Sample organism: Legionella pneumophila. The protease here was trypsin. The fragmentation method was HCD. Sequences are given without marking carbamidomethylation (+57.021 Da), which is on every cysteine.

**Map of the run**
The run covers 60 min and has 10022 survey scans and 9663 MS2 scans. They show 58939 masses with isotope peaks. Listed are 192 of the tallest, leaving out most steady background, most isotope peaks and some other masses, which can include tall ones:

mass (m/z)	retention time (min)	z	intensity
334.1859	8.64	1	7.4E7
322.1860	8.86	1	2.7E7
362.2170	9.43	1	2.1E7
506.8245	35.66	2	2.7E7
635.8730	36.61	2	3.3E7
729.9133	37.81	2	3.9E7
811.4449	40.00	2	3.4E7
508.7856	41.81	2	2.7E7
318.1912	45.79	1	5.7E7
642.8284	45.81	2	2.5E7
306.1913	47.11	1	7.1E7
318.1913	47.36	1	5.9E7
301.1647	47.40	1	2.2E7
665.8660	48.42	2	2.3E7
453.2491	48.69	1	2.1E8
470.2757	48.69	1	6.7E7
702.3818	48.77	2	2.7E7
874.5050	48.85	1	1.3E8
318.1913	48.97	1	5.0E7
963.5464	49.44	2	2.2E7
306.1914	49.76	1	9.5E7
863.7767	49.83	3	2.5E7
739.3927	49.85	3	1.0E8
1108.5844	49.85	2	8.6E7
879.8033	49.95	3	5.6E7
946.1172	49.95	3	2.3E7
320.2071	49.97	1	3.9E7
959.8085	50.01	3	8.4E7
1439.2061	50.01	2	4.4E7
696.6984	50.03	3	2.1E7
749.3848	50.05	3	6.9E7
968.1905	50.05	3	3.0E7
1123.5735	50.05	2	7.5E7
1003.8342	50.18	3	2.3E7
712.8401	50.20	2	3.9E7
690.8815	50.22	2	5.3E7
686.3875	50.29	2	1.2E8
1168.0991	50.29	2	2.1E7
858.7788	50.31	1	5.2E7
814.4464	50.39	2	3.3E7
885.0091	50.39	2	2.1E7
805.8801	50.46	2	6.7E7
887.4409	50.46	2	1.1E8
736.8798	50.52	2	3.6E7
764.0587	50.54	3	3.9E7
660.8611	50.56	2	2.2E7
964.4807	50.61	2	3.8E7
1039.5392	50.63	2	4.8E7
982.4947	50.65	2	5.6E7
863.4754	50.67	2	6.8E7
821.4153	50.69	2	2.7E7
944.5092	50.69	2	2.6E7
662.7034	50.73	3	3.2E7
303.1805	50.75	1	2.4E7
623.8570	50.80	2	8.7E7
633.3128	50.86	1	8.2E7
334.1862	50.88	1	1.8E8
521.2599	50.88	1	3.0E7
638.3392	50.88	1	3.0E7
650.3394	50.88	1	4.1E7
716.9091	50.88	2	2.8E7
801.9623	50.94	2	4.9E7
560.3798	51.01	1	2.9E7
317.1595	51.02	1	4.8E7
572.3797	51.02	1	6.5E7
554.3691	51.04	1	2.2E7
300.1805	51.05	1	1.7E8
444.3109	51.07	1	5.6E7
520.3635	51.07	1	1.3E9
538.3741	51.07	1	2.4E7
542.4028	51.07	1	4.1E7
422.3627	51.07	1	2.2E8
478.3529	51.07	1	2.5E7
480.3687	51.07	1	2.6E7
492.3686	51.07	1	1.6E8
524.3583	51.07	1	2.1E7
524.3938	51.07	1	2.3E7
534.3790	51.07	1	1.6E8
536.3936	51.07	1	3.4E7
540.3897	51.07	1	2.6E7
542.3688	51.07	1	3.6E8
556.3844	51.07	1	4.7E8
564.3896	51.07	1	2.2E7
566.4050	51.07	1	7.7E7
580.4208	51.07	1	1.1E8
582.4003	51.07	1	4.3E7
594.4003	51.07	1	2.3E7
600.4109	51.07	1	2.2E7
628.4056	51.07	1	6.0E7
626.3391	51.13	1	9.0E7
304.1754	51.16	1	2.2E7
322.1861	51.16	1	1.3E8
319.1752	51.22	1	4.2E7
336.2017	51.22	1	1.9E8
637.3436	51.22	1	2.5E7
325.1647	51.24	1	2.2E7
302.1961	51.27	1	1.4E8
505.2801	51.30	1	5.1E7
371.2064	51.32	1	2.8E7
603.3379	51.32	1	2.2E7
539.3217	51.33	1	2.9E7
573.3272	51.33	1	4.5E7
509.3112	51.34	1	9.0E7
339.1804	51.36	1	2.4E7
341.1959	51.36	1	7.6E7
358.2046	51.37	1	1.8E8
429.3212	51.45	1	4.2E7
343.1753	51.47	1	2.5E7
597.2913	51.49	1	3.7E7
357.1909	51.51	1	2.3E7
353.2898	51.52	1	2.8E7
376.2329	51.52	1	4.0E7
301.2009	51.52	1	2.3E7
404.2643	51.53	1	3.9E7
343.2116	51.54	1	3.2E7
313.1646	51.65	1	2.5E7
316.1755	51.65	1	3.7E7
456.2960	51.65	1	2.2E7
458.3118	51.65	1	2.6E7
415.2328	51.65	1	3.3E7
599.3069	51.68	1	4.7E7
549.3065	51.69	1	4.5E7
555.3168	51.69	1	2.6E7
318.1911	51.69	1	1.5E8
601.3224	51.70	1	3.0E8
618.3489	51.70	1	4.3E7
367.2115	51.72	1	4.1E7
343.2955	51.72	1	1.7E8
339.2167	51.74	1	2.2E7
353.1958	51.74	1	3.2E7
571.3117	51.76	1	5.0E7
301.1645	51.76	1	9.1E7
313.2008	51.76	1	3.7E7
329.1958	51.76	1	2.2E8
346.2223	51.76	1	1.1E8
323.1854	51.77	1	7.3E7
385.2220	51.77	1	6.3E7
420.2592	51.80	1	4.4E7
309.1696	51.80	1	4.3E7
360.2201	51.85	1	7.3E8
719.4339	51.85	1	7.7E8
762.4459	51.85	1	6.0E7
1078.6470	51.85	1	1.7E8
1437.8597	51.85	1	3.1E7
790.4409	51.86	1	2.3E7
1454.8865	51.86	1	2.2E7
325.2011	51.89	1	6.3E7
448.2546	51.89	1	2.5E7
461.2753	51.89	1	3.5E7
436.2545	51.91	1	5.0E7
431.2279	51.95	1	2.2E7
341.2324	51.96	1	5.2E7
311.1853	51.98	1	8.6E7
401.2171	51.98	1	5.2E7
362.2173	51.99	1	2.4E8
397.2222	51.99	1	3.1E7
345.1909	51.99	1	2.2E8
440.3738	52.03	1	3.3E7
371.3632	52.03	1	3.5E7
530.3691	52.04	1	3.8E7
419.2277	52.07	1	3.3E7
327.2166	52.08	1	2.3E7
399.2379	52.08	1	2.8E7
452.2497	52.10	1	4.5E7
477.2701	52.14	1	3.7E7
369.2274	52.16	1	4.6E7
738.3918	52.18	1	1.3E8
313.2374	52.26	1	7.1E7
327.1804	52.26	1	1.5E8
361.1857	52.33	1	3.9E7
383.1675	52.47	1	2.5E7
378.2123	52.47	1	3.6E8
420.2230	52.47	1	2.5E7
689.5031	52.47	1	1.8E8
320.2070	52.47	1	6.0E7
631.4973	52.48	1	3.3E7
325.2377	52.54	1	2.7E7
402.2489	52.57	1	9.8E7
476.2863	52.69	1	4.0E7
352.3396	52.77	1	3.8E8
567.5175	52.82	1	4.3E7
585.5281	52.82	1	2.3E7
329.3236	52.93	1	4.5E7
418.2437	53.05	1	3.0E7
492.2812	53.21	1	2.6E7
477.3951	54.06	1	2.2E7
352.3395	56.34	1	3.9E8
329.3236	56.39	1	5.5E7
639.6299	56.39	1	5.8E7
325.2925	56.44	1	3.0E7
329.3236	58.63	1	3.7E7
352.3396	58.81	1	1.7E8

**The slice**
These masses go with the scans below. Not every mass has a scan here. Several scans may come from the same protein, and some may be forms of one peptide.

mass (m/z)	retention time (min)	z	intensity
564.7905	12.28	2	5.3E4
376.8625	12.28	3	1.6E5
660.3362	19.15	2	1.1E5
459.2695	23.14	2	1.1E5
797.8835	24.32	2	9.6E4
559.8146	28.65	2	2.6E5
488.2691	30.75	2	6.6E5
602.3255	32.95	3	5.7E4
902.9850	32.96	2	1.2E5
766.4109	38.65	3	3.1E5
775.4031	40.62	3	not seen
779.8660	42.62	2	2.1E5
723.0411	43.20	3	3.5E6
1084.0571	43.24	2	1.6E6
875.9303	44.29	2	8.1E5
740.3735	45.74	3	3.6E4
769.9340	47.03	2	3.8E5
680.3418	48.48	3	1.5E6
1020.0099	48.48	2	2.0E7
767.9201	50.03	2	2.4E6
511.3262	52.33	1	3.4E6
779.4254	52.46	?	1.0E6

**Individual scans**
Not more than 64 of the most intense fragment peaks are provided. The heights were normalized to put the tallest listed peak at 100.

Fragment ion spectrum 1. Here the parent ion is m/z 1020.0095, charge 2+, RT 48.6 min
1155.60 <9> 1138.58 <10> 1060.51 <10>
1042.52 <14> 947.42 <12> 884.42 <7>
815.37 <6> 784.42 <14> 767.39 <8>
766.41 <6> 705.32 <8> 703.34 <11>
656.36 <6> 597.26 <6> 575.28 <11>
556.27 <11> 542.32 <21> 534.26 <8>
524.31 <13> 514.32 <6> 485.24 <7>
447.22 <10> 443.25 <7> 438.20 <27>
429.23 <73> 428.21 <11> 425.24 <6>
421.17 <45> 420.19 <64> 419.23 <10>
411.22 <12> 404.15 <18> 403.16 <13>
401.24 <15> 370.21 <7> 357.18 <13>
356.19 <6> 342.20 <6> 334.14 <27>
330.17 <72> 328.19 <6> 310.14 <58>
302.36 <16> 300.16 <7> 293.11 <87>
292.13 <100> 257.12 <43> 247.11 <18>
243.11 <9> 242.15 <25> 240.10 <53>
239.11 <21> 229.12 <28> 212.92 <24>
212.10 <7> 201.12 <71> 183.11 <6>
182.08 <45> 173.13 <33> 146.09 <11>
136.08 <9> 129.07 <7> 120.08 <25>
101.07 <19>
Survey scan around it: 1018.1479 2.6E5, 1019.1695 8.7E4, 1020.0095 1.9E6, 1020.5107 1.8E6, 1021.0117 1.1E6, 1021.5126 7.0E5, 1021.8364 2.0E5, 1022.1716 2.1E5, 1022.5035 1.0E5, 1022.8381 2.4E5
Sequence: TVEVINQSNGLFADIQQY [secure]
Protein: DUF945 domain-containing protein (JBJ86_08235, A0AAN5T1A0)
Annotated peaks: 101.07 -> Q immonium, 120.08 -> F immonium, 136.08 -> Y immonium, 173.13 -> a2, 182.08 -> y1, 183.11 -> b2-H2O, 201.12 -> b2, 229.12 -> internal VE, 242.15 -> internal IQ, 243.11 -> internal NQ, 257.12 -> internal QQ, 292.13 -> y2-H2O, 293.11 -> y2-NH3, 300.16 -> internal ADI, 310.14 -> y2, 328.19 -> internal VEV, 330.17 -> b3, 334.14 -> internal FAD, 342.20 -> internal EVI, 356.19 -> internal INQ, 357.18 -> internal DIQ, 370.21 -> internal IQQ, 401.24 -> a4, 411.22 -> b4-H2O, 420.19 -> y3-H2O, 421.17 -> y3-NH3, 428.21 -> internal ADIQ, 429.23 -> b4, 438.20 -> y3, 447.22 -> internal LFAD, 485.24 -> internal DIQQ, 514.32 -> a5, 524.31 -> b5-H2O, 534.26 -> y4-NH3, 542.32 -> b5, 656.36 -> b6, 766.41 -> b7-H2O, 767.39 -> b7-NH3, 784.42 -> b7, 884.42 -> y7, 1042.52 -> b10, 1138.58 -> b11-NH3, 1155.60 -> b11

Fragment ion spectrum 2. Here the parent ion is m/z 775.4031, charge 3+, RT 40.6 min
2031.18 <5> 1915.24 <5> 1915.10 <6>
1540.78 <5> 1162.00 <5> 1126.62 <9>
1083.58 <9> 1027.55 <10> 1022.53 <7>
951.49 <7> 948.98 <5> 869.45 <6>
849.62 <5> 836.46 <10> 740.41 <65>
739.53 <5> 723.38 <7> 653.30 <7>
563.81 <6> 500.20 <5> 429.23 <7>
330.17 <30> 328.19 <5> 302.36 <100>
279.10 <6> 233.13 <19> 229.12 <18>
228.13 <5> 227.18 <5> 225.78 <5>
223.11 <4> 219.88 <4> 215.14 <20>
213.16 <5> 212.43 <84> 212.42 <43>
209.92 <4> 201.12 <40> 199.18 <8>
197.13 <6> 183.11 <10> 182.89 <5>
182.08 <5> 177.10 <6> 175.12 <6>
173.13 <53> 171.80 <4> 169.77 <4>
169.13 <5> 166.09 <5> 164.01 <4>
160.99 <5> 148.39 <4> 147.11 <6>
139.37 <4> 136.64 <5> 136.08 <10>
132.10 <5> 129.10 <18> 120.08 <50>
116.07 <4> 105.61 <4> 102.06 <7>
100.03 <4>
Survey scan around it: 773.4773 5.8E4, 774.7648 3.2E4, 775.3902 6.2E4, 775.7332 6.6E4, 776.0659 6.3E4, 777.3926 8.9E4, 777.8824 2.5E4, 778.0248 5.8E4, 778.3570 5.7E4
Sequence: TVEVINQSNGLFADIQ[Deamidated]QYKR [uncertain]; alternatively TVEVINQSNGLFADIQQ[Deamidated]YKR [uncertain]
The peaks do not settle the modification site.
Protein: DUF945 domain-containing protein (JBJ86_08235, A0AAN5T1A0)
Annotated peaks (top candidate): 102.06 -> E immonium, 120.08 -> F immonium, 136.08 -> Y immonium, 173.13 -> a2, 175.12 -> y1, 183.11 -> b2-H2O, 201.12 -> b2, 328.19 -> internal VEV, 330.17 -> b3, 429.23 -> b4, 723.38 -> y5, 836.46 -> y6, 951.49 -> y7, 1022.53 -> y8, 1540.78 -> y13

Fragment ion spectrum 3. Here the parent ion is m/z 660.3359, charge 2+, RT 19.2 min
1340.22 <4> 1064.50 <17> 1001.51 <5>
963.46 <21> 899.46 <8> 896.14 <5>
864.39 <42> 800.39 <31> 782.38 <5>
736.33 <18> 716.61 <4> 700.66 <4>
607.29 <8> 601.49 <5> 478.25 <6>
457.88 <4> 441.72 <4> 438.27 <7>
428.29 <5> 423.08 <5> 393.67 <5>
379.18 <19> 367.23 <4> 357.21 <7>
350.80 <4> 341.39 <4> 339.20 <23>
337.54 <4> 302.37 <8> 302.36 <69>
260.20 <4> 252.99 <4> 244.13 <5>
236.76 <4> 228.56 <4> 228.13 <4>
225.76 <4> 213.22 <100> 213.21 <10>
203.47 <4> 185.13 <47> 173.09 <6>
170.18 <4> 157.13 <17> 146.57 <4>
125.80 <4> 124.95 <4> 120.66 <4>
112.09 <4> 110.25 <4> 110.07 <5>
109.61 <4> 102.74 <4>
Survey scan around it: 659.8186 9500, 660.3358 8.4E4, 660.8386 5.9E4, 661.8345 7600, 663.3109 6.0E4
Sequence: LAATVQEEVGM[Oxidation]R [secure]
Protein: M42 family metallopeptidase (JBJ86_08535, A0AAN5T0T1)
Annotated peaks: 112.09 -> R-NH3 immonium, 157.13 -> a2, 185.13 -> b2, 244.13 -> internal AAT, 339.20 -> b4-H2O, 357.21 -> b4, 379.18 -> y3, 438.27 -> b5-H2O, 478.25 -> y4, 607.29 -> y5, 736.33 -> y6, 800.39 -> y7-CH4SO, 864.39 -> y7, 899.46 -> y8-CH4SO, 963.46 -> y8, 1064.50 -> y9

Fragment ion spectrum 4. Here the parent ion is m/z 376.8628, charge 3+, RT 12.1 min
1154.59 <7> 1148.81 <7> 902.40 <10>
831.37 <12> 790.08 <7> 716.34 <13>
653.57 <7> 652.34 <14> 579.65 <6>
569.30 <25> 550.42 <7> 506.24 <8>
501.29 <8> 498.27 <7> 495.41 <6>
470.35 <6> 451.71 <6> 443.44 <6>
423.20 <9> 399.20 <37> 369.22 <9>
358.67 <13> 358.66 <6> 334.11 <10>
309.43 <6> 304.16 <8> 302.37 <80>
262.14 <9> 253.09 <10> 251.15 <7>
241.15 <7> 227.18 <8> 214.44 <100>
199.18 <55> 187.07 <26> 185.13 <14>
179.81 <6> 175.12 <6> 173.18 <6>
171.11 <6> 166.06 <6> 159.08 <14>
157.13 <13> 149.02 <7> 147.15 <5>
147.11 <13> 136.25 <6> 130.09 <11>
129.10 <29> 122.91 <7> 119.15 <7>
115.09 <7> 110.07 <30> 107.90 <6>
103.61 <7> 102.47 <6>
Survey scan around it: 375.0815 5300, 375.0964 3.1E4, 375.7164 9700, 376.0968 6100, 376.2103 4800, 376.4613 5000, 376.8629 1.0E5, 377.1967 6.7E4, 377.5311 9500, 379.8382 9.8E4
Sequence: ILADM[Oxidation]AVHDK [secure]
Protein: Large ribosomal subunit protein bL20 (rplT, Q5ZS07)
Annotated peaks: 110.07 -> H immonium, 129.10 -> y1-H2O, 130.09 -> y1-NH3, 147.11 -> y1, 199.18 -> a2, 227.18 -> b2, 262.14 -> y2, 334.11 -> internal ADM[Oxidation], 358.67 -> y6++, 399.20 -> y3, 423.20 -> internal AVHD, 451.71 -> y8++, 498.27 -> y4, 569.30 -> y5, 652.34 -> y6-CH4SO, 716.34 -> y6, 831.37 -> y7, 902.40 -> y8

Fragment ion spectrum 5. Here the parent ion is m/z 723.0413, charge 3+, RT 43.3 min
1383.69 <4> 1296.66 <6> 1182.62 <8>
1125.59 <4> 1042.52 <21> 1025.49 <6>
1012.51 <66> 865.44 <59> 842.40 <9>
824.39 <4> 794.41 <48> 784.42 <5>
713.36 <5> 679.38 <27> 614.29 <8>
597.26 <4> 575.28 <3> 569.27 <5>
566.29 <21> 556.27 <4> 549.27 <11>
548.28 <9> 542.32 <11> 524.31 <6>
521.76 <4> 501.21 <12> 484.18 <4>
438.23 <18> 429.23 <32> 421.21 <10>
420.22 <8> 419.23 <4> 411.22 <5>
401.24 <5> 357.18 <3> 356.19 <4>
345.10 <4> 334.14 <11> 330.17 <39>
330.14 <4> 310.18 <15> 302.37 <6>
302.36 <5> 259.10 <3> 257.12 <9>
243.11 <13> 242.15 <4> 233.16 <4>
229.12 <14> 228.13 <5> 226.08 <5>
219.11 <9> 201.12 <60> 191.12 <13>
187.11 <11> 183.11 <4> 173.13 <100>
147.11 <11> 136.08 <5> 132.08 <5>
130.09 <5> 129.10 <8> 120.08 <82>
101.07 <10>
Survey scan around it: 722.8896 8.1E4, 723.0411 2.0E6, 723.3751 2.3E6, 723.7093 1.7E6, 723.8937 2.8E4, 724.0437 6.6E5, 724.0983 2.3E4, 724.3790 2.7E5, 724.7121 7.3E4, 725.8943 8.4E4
Against scan 1, the neutral mass is about 128.10 Da heavier. The peaks in common include scan 1's b2, b3, b4, b5, b7 and b10. Shifted by that mass: scan 1's y1 to 310.18 (y2 here), y2 to 438.23 (y3 here), y3 to 566.29 (y4 here), y7 to 1012.51 (y8 here).
Sequence: TVEVINQSNGLFADIQQYK [secure]
Protein: DUF945 domain-containing protein (JBJ86_08235, A0AAN5T1A0)
Annotated peaks: 101.07 -> Q immonium, 120.08 -> F immonium, 129.10 -> y1-H2O, 130.09 -> y1-NH3, 136.08 -> Y immonium, 147.11 -> y1, 173.13 -> a2, 183.11 -> b2-H2O, 191.12 -> internal FA-CO, 201.12 -> b2, 219.11 -> internal FA, 228.13 -> internal IN, 229.12 -> internal VE, 242.15 -> internal IQ, 243.11 -> internal NQ, 257.12 -> internal QQ, 259.10 -> internal SNG, 310.18 -> y2, 330.14 -> internal NQS, 330.17 -> b3, 334.14 -> internal FAD, 356.19 -> internal INQ, 357.18 -> internal DIQ, 401.24 -> a4, 411.22 -> b4-H2O, 420.22 -> y3-H2O, 421.21 -> y3-NH3, 429.23 -> b4, 438.23 -> y3, 524.31 -> b5-H2O, 542.32 -> b5, 548.28 -> y4-H2O, 549.27 -> y4-NH3, 566.29 -> y4, 679.38 -> y5, 784.42 -> b7, 794.41 -> y6, 865.44 -> y7, 1012.51 -> y8, 1025.49 -> b10-NH3, 1042.52 -> b10, 1125.59 -> y9, 1182.62 -> y10, 1296.66 -> y11, 1383.69 -> y12

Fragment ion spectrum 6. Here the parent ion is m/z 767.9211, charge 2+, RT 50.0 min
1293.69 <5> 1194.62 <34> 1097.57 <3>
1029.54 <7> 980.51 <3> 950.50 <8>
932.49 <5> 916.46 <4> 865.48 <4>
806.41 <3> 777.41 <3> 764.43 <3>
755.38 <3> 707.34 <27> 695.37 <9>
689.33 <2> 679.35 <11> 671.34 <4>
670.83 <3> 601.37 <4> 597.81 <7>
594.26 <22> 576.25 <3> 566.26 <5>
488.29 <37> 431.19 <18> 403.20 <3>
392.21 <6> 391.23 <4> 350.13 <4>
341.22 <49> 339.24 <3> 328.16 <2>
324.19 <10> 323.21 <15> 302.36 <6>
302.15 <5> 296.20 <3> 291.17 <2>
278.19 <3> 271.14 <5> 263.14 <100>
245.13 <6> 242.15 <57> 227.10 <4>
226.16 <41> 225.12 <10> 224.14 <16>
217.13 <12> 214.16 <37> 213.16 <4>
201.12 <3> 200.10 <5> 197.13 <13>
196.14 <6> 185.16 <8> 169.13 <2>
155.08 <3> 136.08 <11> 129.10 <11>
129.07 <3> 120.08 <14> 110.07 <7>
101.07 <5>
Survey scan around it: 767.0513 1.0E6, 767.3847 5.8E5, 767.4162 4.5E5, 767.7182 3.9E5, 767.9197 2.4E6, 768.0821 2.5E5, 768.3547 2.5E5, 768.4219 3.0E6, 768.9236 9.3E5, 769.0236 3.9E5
Sequence: QLVPFGEYIPKPF [secure]
Protein: Apolipoprotein N-acyltransferase (cutE, A0A378K3L9)
Annotated peaks: 101.07 -> a1, 120.08 -> F immonium, 136.08 -> Y immonium, 169.13 -> internal VP-CO, 185.16 -> internal LV-CO, 197.13 -> internal VP, 213.16 -> internal LV, 214.16 -> a2, 224.14 -> b2-H2O, 225.12 -> b2-NH3, 226.16 -> internal PK, 242.15 -> b2, 245.13 -> y2-H2O, 263.14 -> y2, 302.15 -> internal PFG, 323.21 -> b3-H2O, 324.19 -> b3-NH3, 339.24 -> internal IPK, 341.22 -> b3, 350.13 -> internal GEY, 391.23 -> y3, 431.19 -> internal PFGE, 488.29 -> y4, 594.26 -> internal PFGEY, 597.81 -> y10++, 601.37 -> y5, 695.37 -> y12-NH3++, 707.34 -> internal PFGEYI, 764.43 -> y6, 916.46 -> b8-H2O, 932.49 -> y8-H2O, 950.50 -> y8, 1029.54 -> b9-H2O, 1097.57 -> y9, 1194.62 -> y10, 1293.69 -> y11

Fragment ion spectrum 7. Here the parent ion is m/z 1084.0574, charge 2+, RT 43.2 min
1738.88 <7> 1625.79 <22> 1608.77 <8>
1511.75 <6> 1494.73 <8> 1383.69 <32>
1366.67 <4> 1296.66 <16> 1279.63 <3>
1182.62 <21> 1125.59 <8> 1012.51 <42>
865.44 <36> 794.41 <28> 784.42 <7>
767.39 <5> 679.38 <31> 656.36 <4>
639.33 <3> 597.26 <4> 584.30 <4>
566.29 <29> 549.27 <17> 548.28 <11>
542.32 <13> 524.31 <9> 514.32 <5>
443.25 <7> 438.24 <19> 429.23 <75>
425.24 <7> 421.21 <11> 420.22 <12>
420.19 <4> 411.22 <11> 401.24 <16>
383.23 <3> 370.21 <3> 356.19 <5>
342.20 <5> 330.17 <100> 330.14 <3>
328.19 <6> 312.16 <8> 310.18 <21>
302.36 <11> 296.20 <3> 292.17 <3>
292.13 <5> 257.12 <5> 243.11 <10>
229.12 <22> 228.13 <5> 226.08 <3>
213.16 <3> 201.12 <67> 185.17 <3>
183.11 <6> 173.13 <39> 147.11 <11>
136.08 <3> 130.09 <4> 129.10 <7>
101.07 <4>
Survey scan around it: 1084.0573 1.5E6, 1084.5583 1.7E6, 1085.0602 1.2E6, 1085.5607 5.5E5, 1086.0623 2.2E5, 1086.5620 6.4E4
The same neutral mass as scan 5, at another charge and at about the same time. Recurring here: scan 5's y5, y6, y7, y8, y9, y10, y11 and y12.
Sequence: TVEVINQSNGLFADIQQYK [secure]
Protein: DUF945 domain-containing protein (JBJ86_08235, A0AAN5T1A0)
Annotated peaks: 101.07 -> Q immonium, 129.10 -> y1-H2O, 130.09 -> y1-NH3, 136.08 -> Y immonium, 147.11 -> y1, 173.13 -> a2, 183.11 -> b2-H2O, 185.17 -> internal VI-CO, 201.12 -> b2, 213.16 -> internal VI, 228.13 -> internal IN, 229.12 -> internal VE, 243.11 -> internal NQ, 257.12 -> internal QQ, 292.13 -> internal QY, 292.17 -> y2-H2O, 310.18 -> y2, 312.16 -> b3-H2O, 328.19 -> internal VEV, 330.14 -> internal NQS, 330.17 -> b3, 342.20 -> internal EVI, 356.19 -> internal INQ, 370.21 -> internal IQQ, 401.24 -> a4, 411.22 -> b4-H2O, 420.19 -> internal QQY, 420.22 -> y3-H2O, 421.21 -> y3-NH3, 429.23 -> b4, 438.24 -> y3, 514.32 -> a5, 524.31 -> b5-H2O, 542.32 -> b5, 548.28 -> y4-H2O, 549.27 -> y4-NH3, 566.29 -> y4, 639.33 -> b6-NH3, 656.36 -> b6, 679.38 -> y5, 767.39 -> b7-NH3, 784.42 -> b7, 794.41 -> y6, 865.44 -> y7, 1012.51 -> y8, 1125.59 -> y9, 1182.62 -> y10, 1279.63 -> y11-NH3, 1296.66 -> y11, 1366.67 -> y12-NH3, 1383.69 -> y12, 1494.73 -> y13-NH3, 1511.75 -> y13, 1608.77 -> y14-NH3, 1625.79 -> y14, 1738.88 -> y15

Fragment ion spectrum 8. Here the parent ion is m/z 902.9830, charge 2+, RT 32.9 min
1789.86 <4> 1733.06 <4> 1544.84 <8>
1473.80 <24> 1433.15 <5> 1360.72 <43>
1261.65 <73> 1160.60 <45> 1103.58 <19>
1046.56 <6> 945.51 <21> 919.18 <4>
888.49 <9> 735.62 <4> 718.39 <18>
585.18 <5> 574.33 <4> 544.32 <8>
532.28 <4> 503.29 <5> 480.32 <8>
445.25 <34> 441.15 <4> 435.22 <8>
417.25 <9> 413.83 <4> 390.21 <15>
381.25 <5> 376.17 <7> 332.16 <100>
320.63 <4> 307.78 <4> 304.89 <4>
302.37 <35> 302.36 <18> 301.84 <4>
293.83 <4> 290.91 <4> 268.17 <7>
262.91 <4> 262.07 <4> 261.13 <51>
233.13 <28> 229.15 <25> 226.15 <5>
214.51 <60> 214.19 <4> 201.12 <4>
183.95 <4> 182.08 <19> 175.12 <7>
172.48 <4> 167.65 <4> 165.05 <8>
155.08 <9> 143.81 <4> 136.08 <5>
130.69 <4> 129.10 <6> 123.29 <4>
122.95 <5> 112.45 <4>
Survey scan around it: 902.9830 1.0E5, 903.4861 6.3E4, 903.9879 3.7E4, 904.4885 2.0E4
Sequence: M[Oxidation]IAIVTGGTGGIGSAISQR [secure]
Protein: Acetyoacetyl CoA reductase (fabG_1, A0A129AQU9)
Annotated peaks: 175.12 -> y1, 201.12 -> internal VT, 233.13 -> a2, 261.13 -> b2, 268.17 -> b3-CH4SO, 332.16 -> b3, 381.25 -> b4-CH4SO, 390.21 -> y3, 417.25 -> a4, 445.25 -> b4, 480.32 -> b5-CH4SO, 503.29 -> y4, 544.32 -> b5, 574.33 -> y5, 718.39 -> y7, 888.49 -> y9, 945.51 -> y10, 1046.56 -> y11, 1103.58 -> y12, 1160.60 -> y13, 1261.65 -> y14, 1360.72 -> y15, 1473.80 -> y16, 1544.84 -> y17

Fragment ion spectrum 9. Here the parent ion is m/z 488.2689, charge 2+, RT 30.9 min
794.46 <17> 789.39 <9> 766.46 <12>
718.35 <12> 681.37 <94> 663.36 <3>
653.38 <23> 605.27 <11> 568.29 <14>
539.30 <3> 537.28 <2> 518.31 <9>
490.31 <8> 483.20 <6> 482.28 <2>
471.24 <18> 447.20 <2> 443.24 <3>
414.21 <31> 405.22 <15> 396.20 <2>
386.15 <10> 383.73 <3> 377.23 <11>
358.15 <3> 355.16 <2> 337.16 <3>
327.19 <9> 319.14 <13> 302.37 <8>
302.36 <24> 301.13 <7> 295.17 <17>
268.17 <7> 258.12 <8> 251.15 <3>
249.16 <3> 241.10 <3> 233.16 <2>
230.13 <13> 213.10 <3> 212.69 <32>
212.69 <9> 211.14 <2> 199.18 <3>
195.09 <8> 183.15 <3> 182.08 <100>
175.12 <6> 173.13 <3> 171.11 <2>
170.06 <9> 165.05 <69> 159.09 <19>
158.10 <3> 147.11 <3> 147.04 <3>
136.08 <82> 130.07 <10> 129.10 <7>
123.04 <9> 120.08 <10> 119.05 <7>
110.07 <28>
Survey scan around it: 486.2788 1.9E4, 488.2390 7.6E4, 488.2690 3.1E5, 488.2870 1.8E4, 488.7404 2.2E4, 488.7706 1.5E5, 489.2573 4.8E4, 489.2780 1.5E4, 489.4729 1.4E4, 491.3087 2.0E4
Sequence: IYHGPIIY [secure]
Protein: DUF945 domain-containing protein (JBJ86_08235, A0AAN5T1A0)
Annotated peaks: 110.07 -> H immonium, 136.08 -> Y immonium, 182.08 -> y1, 183.15 -> internal PI-CO, 195.09 -> internal HG, 211.14 -> internal PI, 249.16 -> a2, 268.17 -> internal GPI, 295.17 -> y2, 301.13 -> internal YH, 358.15 -> internal YHG, 396.20 -> b3-H2O, 405.22 -> internal HGPI, 414.21 -> b3, 443.24 -> a4, 471.24 -> b4, 568.29 -> b5, 653.38 -> a6, 663.36 -> b6-H2O, 681.37 -> b6, 766.46 -> a7, 794.46 -> b7

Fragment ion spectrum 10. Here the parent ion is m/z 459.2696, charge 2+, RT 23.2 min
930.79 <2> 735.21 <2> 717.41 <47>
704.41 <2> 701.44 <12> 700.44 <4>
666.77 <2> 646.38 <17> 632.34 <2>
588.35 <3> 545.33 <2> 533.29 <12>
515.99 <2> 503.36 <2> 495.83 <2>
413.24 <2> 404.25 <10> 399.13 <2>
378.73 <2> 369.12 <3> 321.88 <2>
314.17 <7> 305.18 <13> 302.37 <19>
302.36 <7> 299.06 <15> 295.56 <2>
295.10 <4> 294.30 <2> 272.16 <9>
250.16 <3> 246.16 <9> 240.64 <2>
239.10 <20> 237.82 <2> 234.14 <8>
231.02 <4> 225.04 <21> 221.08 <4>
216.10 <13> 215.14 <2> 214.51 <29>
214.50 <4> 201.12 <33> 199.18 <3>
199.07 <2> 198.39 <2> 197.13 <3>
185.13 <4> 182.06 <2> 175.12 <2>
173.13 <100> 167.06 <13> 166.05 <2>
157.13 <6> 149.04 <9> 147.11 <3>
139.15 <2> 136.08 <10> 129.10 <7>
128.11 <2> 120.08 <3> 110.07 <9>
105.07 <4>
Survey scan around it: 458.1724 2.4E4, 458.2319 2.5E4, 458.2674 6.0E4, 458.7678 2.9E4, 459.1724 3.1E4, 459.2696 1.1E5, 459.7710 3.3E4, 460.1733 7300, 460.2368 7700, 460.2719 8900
Sequence: SLALEVASK [secure]
Protein: Acetyoacetyl CoA reductase (fabG_1, A0A129AQU9)
Annotated peaks: 129.10 -> y1-H2O, 147.11 -> y1, 157.13 -> internal LA-CO, 173.13 -> a2, 185.13 -> internal LA, 201.12 -> b2, 234.14 -> y2, 272.16 -> b3, 305.18 -> y3, 314.17 -> internal ALE, 404.25 -> y4, 413.24 -> internal ALEV, 533.29 -> y5, 646.38 -> y6, 717.41 -> y7

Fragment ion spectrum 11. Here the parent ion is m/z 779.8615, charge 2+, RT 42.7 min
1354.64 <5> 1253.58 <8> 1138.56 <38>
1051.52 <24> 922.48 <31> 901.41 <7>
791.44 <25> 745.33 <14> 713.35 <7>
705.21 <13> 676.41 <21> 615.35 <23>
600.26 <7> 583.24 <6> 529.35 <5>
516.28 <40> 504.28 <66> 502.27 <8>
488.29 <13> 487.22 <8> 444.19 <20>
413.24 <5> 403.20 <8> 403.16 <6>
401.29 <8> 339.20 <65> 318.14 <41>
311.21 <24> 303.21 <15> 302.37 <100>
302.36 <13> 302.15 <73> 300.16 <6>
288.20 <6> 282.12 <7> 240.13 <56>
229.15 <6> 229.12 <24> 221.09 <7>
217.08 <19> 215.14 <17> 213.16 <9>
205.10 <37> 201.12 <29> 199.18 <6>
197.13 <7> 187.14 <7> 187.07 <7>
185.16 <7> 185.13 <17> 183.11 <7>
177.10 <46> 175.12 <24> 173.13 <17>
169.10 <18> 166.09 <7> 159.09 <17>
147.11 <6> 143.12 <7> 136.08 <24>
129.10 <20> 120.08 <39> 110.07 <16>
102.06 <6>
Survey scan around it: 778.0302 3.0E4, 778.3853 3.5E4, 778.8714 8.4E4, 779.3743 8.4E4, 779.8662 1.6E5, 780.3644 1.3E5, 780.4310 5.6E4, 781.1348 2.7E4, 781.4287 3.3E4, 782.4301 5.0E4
Sequence: GFTDSEMDFQLIR [secure]
Protein: Alpha/beta hydrolase (JBJ86_10725, A0AAN5PKK8)
Annotated peaks: 102.06 -> E immonium, 120.08 -> F immonium, 175.12 -> y1, 177.10 -> a2, 205.10 -> b2, 288.20 -> y2, 401.29 -> y3, 403.16 -> b4-H2O, 529.35 -> y4, 676.41 -> y5, 791.44 -> y6, 922.48 -> y7, 1051.52 -> y8, 1138.56 -> y9, 1253.58 -> y10, 1354.64 -> y11

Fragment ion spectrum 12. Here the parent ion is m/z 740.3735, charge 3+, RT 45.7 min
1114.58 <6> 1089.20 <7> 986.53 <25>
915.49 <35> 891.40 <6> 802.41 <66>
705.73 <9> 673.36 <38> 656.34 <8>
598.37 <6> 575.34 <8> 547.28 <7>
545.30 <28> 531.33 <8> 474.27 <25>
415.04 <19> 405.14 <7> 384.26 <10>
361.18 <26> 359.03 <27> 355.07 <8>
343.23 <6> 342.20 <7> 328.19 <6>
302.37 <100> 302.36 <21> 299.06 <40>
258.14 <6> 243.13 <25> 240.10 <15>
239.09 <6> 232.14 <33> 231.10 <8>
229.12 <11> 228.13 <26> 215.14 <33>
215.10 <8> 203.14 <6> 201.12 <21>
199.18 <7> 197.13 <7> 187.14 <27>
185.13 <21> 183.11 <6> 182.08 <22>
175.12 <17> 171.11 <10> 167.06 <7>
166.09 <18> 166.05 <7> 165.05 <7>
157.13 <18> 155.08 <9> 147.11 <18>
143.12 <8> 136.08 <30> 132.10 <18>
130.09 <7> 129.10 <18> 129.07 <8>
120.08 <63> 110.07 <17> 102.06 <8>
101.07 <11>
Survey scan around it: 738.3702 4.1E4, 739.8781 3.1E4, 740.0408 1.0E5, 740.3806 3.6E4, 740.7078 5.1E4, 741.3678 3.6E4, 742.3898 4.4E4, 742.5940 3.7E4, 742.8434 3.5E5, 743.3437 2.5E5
Sequence: ISGITNEIM[Oxidation]EQALEQALEGR at M+1 [secure]
Protein: Polyribonucleotide nucleotidyltransferase (pnp, Q5ZRV8)
Annotated peaks: 101.07 -> Q immonium, 102.06 -> E immonium, 175.12 -> y1, 183.11 -> b2-H2O, 201.12 -> b2, 232.14 -> y2, 258.14 -> b3, 361.18 -> y3, 405.14 -> internal M[Oxidation]EQ, 474.27 -> y4, 545.30 -> y5, 656.34 -> y6-NH3, 673.36 -> y6, 802.41 -> y7, 915.49 -> y8, 986.53 -> y9, 1114.58 -> y10

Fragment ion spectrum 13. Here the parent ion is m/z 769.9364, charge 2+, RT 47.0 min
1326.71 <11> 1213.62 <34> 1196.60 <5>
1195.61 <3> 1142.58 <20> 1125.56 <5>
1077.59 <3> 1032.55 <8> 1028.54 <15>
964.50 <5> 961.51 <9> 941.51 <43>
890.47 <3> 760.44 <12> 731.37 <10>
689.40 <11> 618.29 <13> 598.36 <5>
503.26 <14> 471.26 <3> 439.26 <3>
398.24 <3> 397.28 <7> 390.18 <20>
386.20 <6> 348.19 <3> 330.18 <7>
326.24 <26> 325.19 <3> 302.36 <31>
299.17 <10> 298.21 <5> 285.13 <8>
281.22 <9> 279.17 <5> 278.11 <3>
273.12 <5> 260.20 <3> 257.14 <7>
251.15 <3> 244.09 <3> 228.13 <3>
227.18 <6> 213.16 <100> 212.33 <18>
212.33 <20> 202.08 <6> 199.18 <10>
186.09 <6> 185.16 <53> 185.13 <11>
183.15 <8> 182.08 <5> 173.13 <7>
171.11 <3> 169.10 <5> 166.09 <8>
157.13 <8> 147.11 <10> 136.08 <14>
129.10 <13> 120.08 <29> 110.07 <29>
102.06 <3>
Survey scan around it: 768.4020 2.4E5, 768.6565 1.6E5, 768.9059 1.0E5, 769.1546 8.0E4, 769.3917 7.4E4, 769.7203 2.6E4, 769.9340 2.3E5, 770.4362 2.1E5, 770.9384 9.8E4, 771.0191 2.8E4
Sequence: VLIANSPILDLHAY [secure]
Protein: Alpha/beta hydrolase (JBJ86_10725, A0AAN5PKK8)
Annotated peaks: 110.07 -> H immonium, 136.08 -> Y immonium, 157.13 -> internal IA-CO, 182.08 -> y1, 185.13 -> internal IA, 185.16 -> a2, 186.09 -> internal AN, 199.18 -> internal LI-CO, 202.08 -> internal NS, 213.16 -> b2, 227.18 -> internal LI, 251.15 -> internal LH, 273.12 -> internal ANS, 298.21 -> internal LIA, 299.17 -> internal IAN, 326.24 -> b3, 386.20 -> internal IANS, 390.18 -> y3, 397.28 -> b4, 439.26 -> internal PILD, 471.26 -> y8++, 503.26 -> y4, 598.36 -> b6, 618.29 -> y5, 689.40 -> internal PILDLH, 731.37 -> y6, 941.51 -> y8, 1028.54 -> y9, 1125.56 -> y10-NH3, 1142.58 -> y10, 1195.61 -> y11-H2O, 1196.60 -> y11-NH3, 1213.62 -> y11, 1326.71 -> y12

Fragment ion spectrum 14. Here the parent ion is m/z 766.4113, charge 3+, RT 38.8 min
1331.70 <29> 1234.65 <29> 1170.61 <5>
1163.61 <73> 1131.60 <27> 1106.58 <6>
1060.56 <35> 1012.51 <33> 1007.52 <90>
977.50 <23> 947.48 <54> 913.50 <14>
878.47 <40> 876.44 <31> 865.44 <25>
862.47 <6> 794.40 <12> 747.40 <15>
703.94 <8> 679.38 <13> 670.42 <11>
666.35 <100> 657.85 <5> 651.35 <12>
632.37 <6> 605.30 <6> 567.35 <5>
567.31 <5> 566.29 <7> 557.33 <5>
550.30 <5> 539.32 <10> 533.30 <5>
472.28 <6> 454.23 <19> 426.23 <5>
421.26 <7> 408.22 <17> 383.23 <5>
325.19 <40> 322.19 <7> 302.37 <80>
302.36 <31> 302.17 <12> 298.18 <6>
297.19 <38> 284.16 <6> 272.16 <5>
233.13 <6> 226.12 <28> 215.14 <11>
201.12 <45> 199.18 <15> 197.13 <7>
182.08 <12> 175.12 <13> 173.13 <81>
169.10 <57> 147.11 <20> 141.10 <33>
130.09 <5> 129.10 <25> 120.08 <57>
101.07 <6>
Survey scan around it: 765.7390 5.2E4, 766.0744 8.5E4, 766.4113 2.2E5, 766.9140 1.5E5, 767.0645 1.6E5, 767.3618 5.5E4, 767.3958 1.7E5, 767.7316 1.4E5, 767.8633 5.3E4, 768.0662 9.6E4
Sequence: KTVEVINQSNGLFADIQQYK at M+2 [favoured]; alternatively KTVEVIN[Deamidated]QSNGLFADIQQYK at M+1 [outside chance]
The extra dalton could be deamidation or an isotope peak.
Protein: DUF945 domain-containing protein (JBJ86_08235, A0AAN5T1A0)
Annotated peaks (top candidate): 101.07 -> Q immonium, 120.08 -> F immonium, 129.10 -> y1-H2O, 130.09 -> y1-NH3, 147.11 -> y1, 539.32 -> b5-H2O, 557.33 -> b5, 566.29 -> y4, 670.42 -> b6, 679.38 -> y5, 794.40 -> y6, 865.44 -> y7, 1012.51 -> y8, 1170.61 -> b11

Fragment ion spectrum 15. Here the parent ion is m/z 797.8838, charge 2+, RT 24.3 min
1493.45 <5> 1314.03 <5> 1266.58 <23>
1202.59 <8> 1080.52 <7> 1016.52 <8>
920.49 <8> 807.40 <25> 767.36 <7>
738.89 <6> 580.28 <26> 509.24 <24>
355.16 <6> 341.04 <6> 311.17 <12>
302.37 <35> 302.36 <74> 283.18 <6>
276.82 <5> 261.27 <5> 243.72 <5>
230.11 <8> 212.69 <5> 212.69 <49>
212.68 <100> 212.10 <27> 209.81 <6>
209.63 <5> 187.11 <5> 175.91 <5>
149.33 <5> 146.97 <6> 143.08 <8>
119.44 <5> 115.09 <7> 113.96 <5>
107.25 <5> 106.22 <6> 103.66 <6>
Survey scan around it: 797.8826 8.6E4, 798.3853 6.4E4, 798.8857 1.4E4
Sequence: AASVGECLNIANTM[Oxidation]K [secure]
Protein: Alpha/beta hydrolase (JBJ86_10725, A0AAN5PKK8)
Annotated peaks: 115.09 -> a2, 143.08 -> b2, 212.10 -> b3-H2O, 230.11 -> b3, 311.17 -> b4-H2O, 509.24 -> y4, 580.28 -> y5, 807.40 -> y7, 920.49 -> y8, 1016.52 -> y9-CH4SO, 1080.52 -> y9, 1202.59 -> y11-CH4SO, 1266.58 -> y11

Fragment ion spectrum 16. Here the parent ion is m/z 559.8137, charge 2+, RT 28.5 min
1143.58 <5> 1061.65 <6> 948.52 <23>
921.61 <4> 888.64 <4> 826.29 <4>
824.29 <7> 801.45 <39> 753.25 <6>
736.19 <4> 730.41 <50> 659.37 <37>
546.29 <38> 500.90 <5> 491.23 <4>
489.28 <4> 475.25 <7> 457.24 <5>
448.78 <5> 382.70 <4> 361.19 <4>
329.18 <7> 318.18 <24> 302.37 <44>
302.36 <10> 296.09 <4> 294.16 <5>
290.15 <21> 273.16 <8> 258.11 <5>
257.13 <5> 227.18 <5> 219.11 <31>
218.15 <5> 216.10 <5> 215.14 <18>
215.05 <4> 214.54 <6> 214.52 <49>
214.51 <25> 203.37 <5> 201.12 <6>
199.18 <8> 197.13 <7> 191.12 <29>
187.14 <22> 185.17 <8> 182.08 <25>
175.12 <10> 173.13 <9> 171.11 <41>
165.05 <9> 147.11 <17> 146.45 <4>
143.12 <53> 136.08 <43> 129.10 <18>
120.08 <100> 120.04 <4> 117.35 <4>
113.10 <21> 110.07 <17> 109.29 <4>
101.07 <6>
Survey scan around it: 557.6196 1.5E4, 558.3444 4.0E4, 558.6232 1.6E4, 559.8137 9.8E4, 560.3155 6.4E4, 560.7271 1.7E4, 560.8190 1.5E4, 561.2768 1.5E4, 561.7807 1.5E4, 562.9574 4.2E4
Sequence: VAFAAIAEQAK [secure]
Protein: Large ribosomal subunit protein bL20 (rplT, Q5ZS07)
Annotated peaks: 101.07 -> Q immonium, 120.08 -> F immonium, 129.10 -> y1-H2O, 143.12 -> a2, 147.11 -> y1, 171.11 -> b2, 191.12 -> internal AF-CO, 201.12 -> y2-NH3, 218.15 -> y2, 219.11 -> internal AF, 258.11 -> internal EQ, 290.15 -> internal AFA, 318.18 -> b3, 329.18 -> y3-NH3, 361.19 -> internal AFAA, 457.24 -> y4-H2O, 475.25 -> y4, 546.29 -> y5, 659.37 -> y6, 730.41 -> y7, 801.45 -> y8, 948.52 -> y9

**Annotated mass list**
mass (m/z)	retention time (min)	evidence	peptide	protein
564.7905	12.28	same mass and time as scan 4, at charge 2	ILADM[Oxidation]AVHDK	rplT
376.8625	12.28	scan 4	ILADM[Oxidation]AVHDK	rplT
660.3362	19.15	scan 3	LAATVQEEVGM[Oxidation]R	M42 family metallopeptidase (A0AAN5T0T1)
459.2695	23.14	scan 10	SLALEVASK	Acetyoacetyl CoA reductase (A0A129AQU9)
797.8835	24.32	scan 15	AASVGECLNIANTM[Oxidation]K	Alpha/beta hydrolase (A0AAN5PKK8)
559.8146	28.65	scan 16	VAFAAIAEQAK	rplT
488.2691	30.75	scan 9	IYHGPIIY	DUF945 domain-containing protein (A0AAN5T1A0)
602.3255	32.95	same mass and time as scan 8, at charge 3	M[Oxidation]IAIVTGGTGGIGSAISQR	Acetyoacetyl CoA reductase (A0A129AQU9)
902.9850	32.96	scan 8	M[Oxidation]IAIVTGGTGGIGSAISQR	Acetyoacetyl CoA reductase (A0A129AQU9)
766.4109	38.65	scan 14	KTVEVINQSNGLFADIQQYK at M+2 (uncertain)	DUF945 domain-containing protein (A0AAN5T1A0)
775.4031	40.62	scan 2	TVEVINQSNGLFADIQ[Deamidated]QYKR (site uncertain)	DUF945 domain-containing protein (A0AAN5T1A0)
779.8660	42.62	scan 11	GFTDSEMDFQLIR	Alpha/beta hydrolase (A0AAN5PKK8)
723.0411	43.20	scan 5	TVEVINQSNGLFADIQQYK	DUF945 domain-containing protein (A0AAN5T1A0)
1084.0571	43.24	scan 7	TVEVINQSNGLFADIQQYK	DUF945 domain-containing protein (A0AAN5T1A0)
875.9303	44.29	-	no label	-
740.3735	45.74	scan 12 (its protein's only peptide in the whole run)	ISGITNEIM[Oxidation]EQALEQALEGR at M+1	pnp (rests on one peptide)
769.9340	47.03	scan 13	VLIANSPILDLHAY	Alpha/beta hydrolase (A0AAN5PKK8)
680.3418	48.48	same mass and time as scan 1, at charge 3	TVEVINQSNGLFADIQQY	DUF945 domain-containing protein (A0AAN5T1A0)
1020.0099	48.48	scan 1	TVEVINQSNGLFADIQQY	DUF945 domain-containing protein (A0AAN5T1A0)
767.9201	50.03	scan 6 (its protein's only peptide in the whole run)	QLVPFGEYIPKPF	cutE (rests on one peptide)
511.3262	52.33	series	likely a PEG-type polymer or detergent, in a series with steps of C2H4O	-
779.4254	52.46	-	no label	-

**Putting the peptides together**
- Scans 1, 2, 5, 7, 9 and 14: 5 peptides of DUF945 domain-containing protein (JBJ86_08235, A0AAN5T1A0). These scans cover residues 41-61 and 104-111 of its 494 residues.
- Scans 4 and 16: 2 peptides of Large ribosomal subunit protein bL20 (rplT, Q5ZS07). These scans cover residues 94-114 of its 119 residues.
- Scans 8 and 10: 2 peptides of Acetyoacetyl CoA reductase (fabG_1, A0A129AQU9). These scans cover residues 4-22 and 167-175 of its 246 residues.
- Scans 11, 13 and 15: 3 peptides of Alpha/beta hydrolase (JBJ86_10725, A0AAN5PKK8). These scans cover residues 13-25, 34-48 and 256-269 of its 402 residues.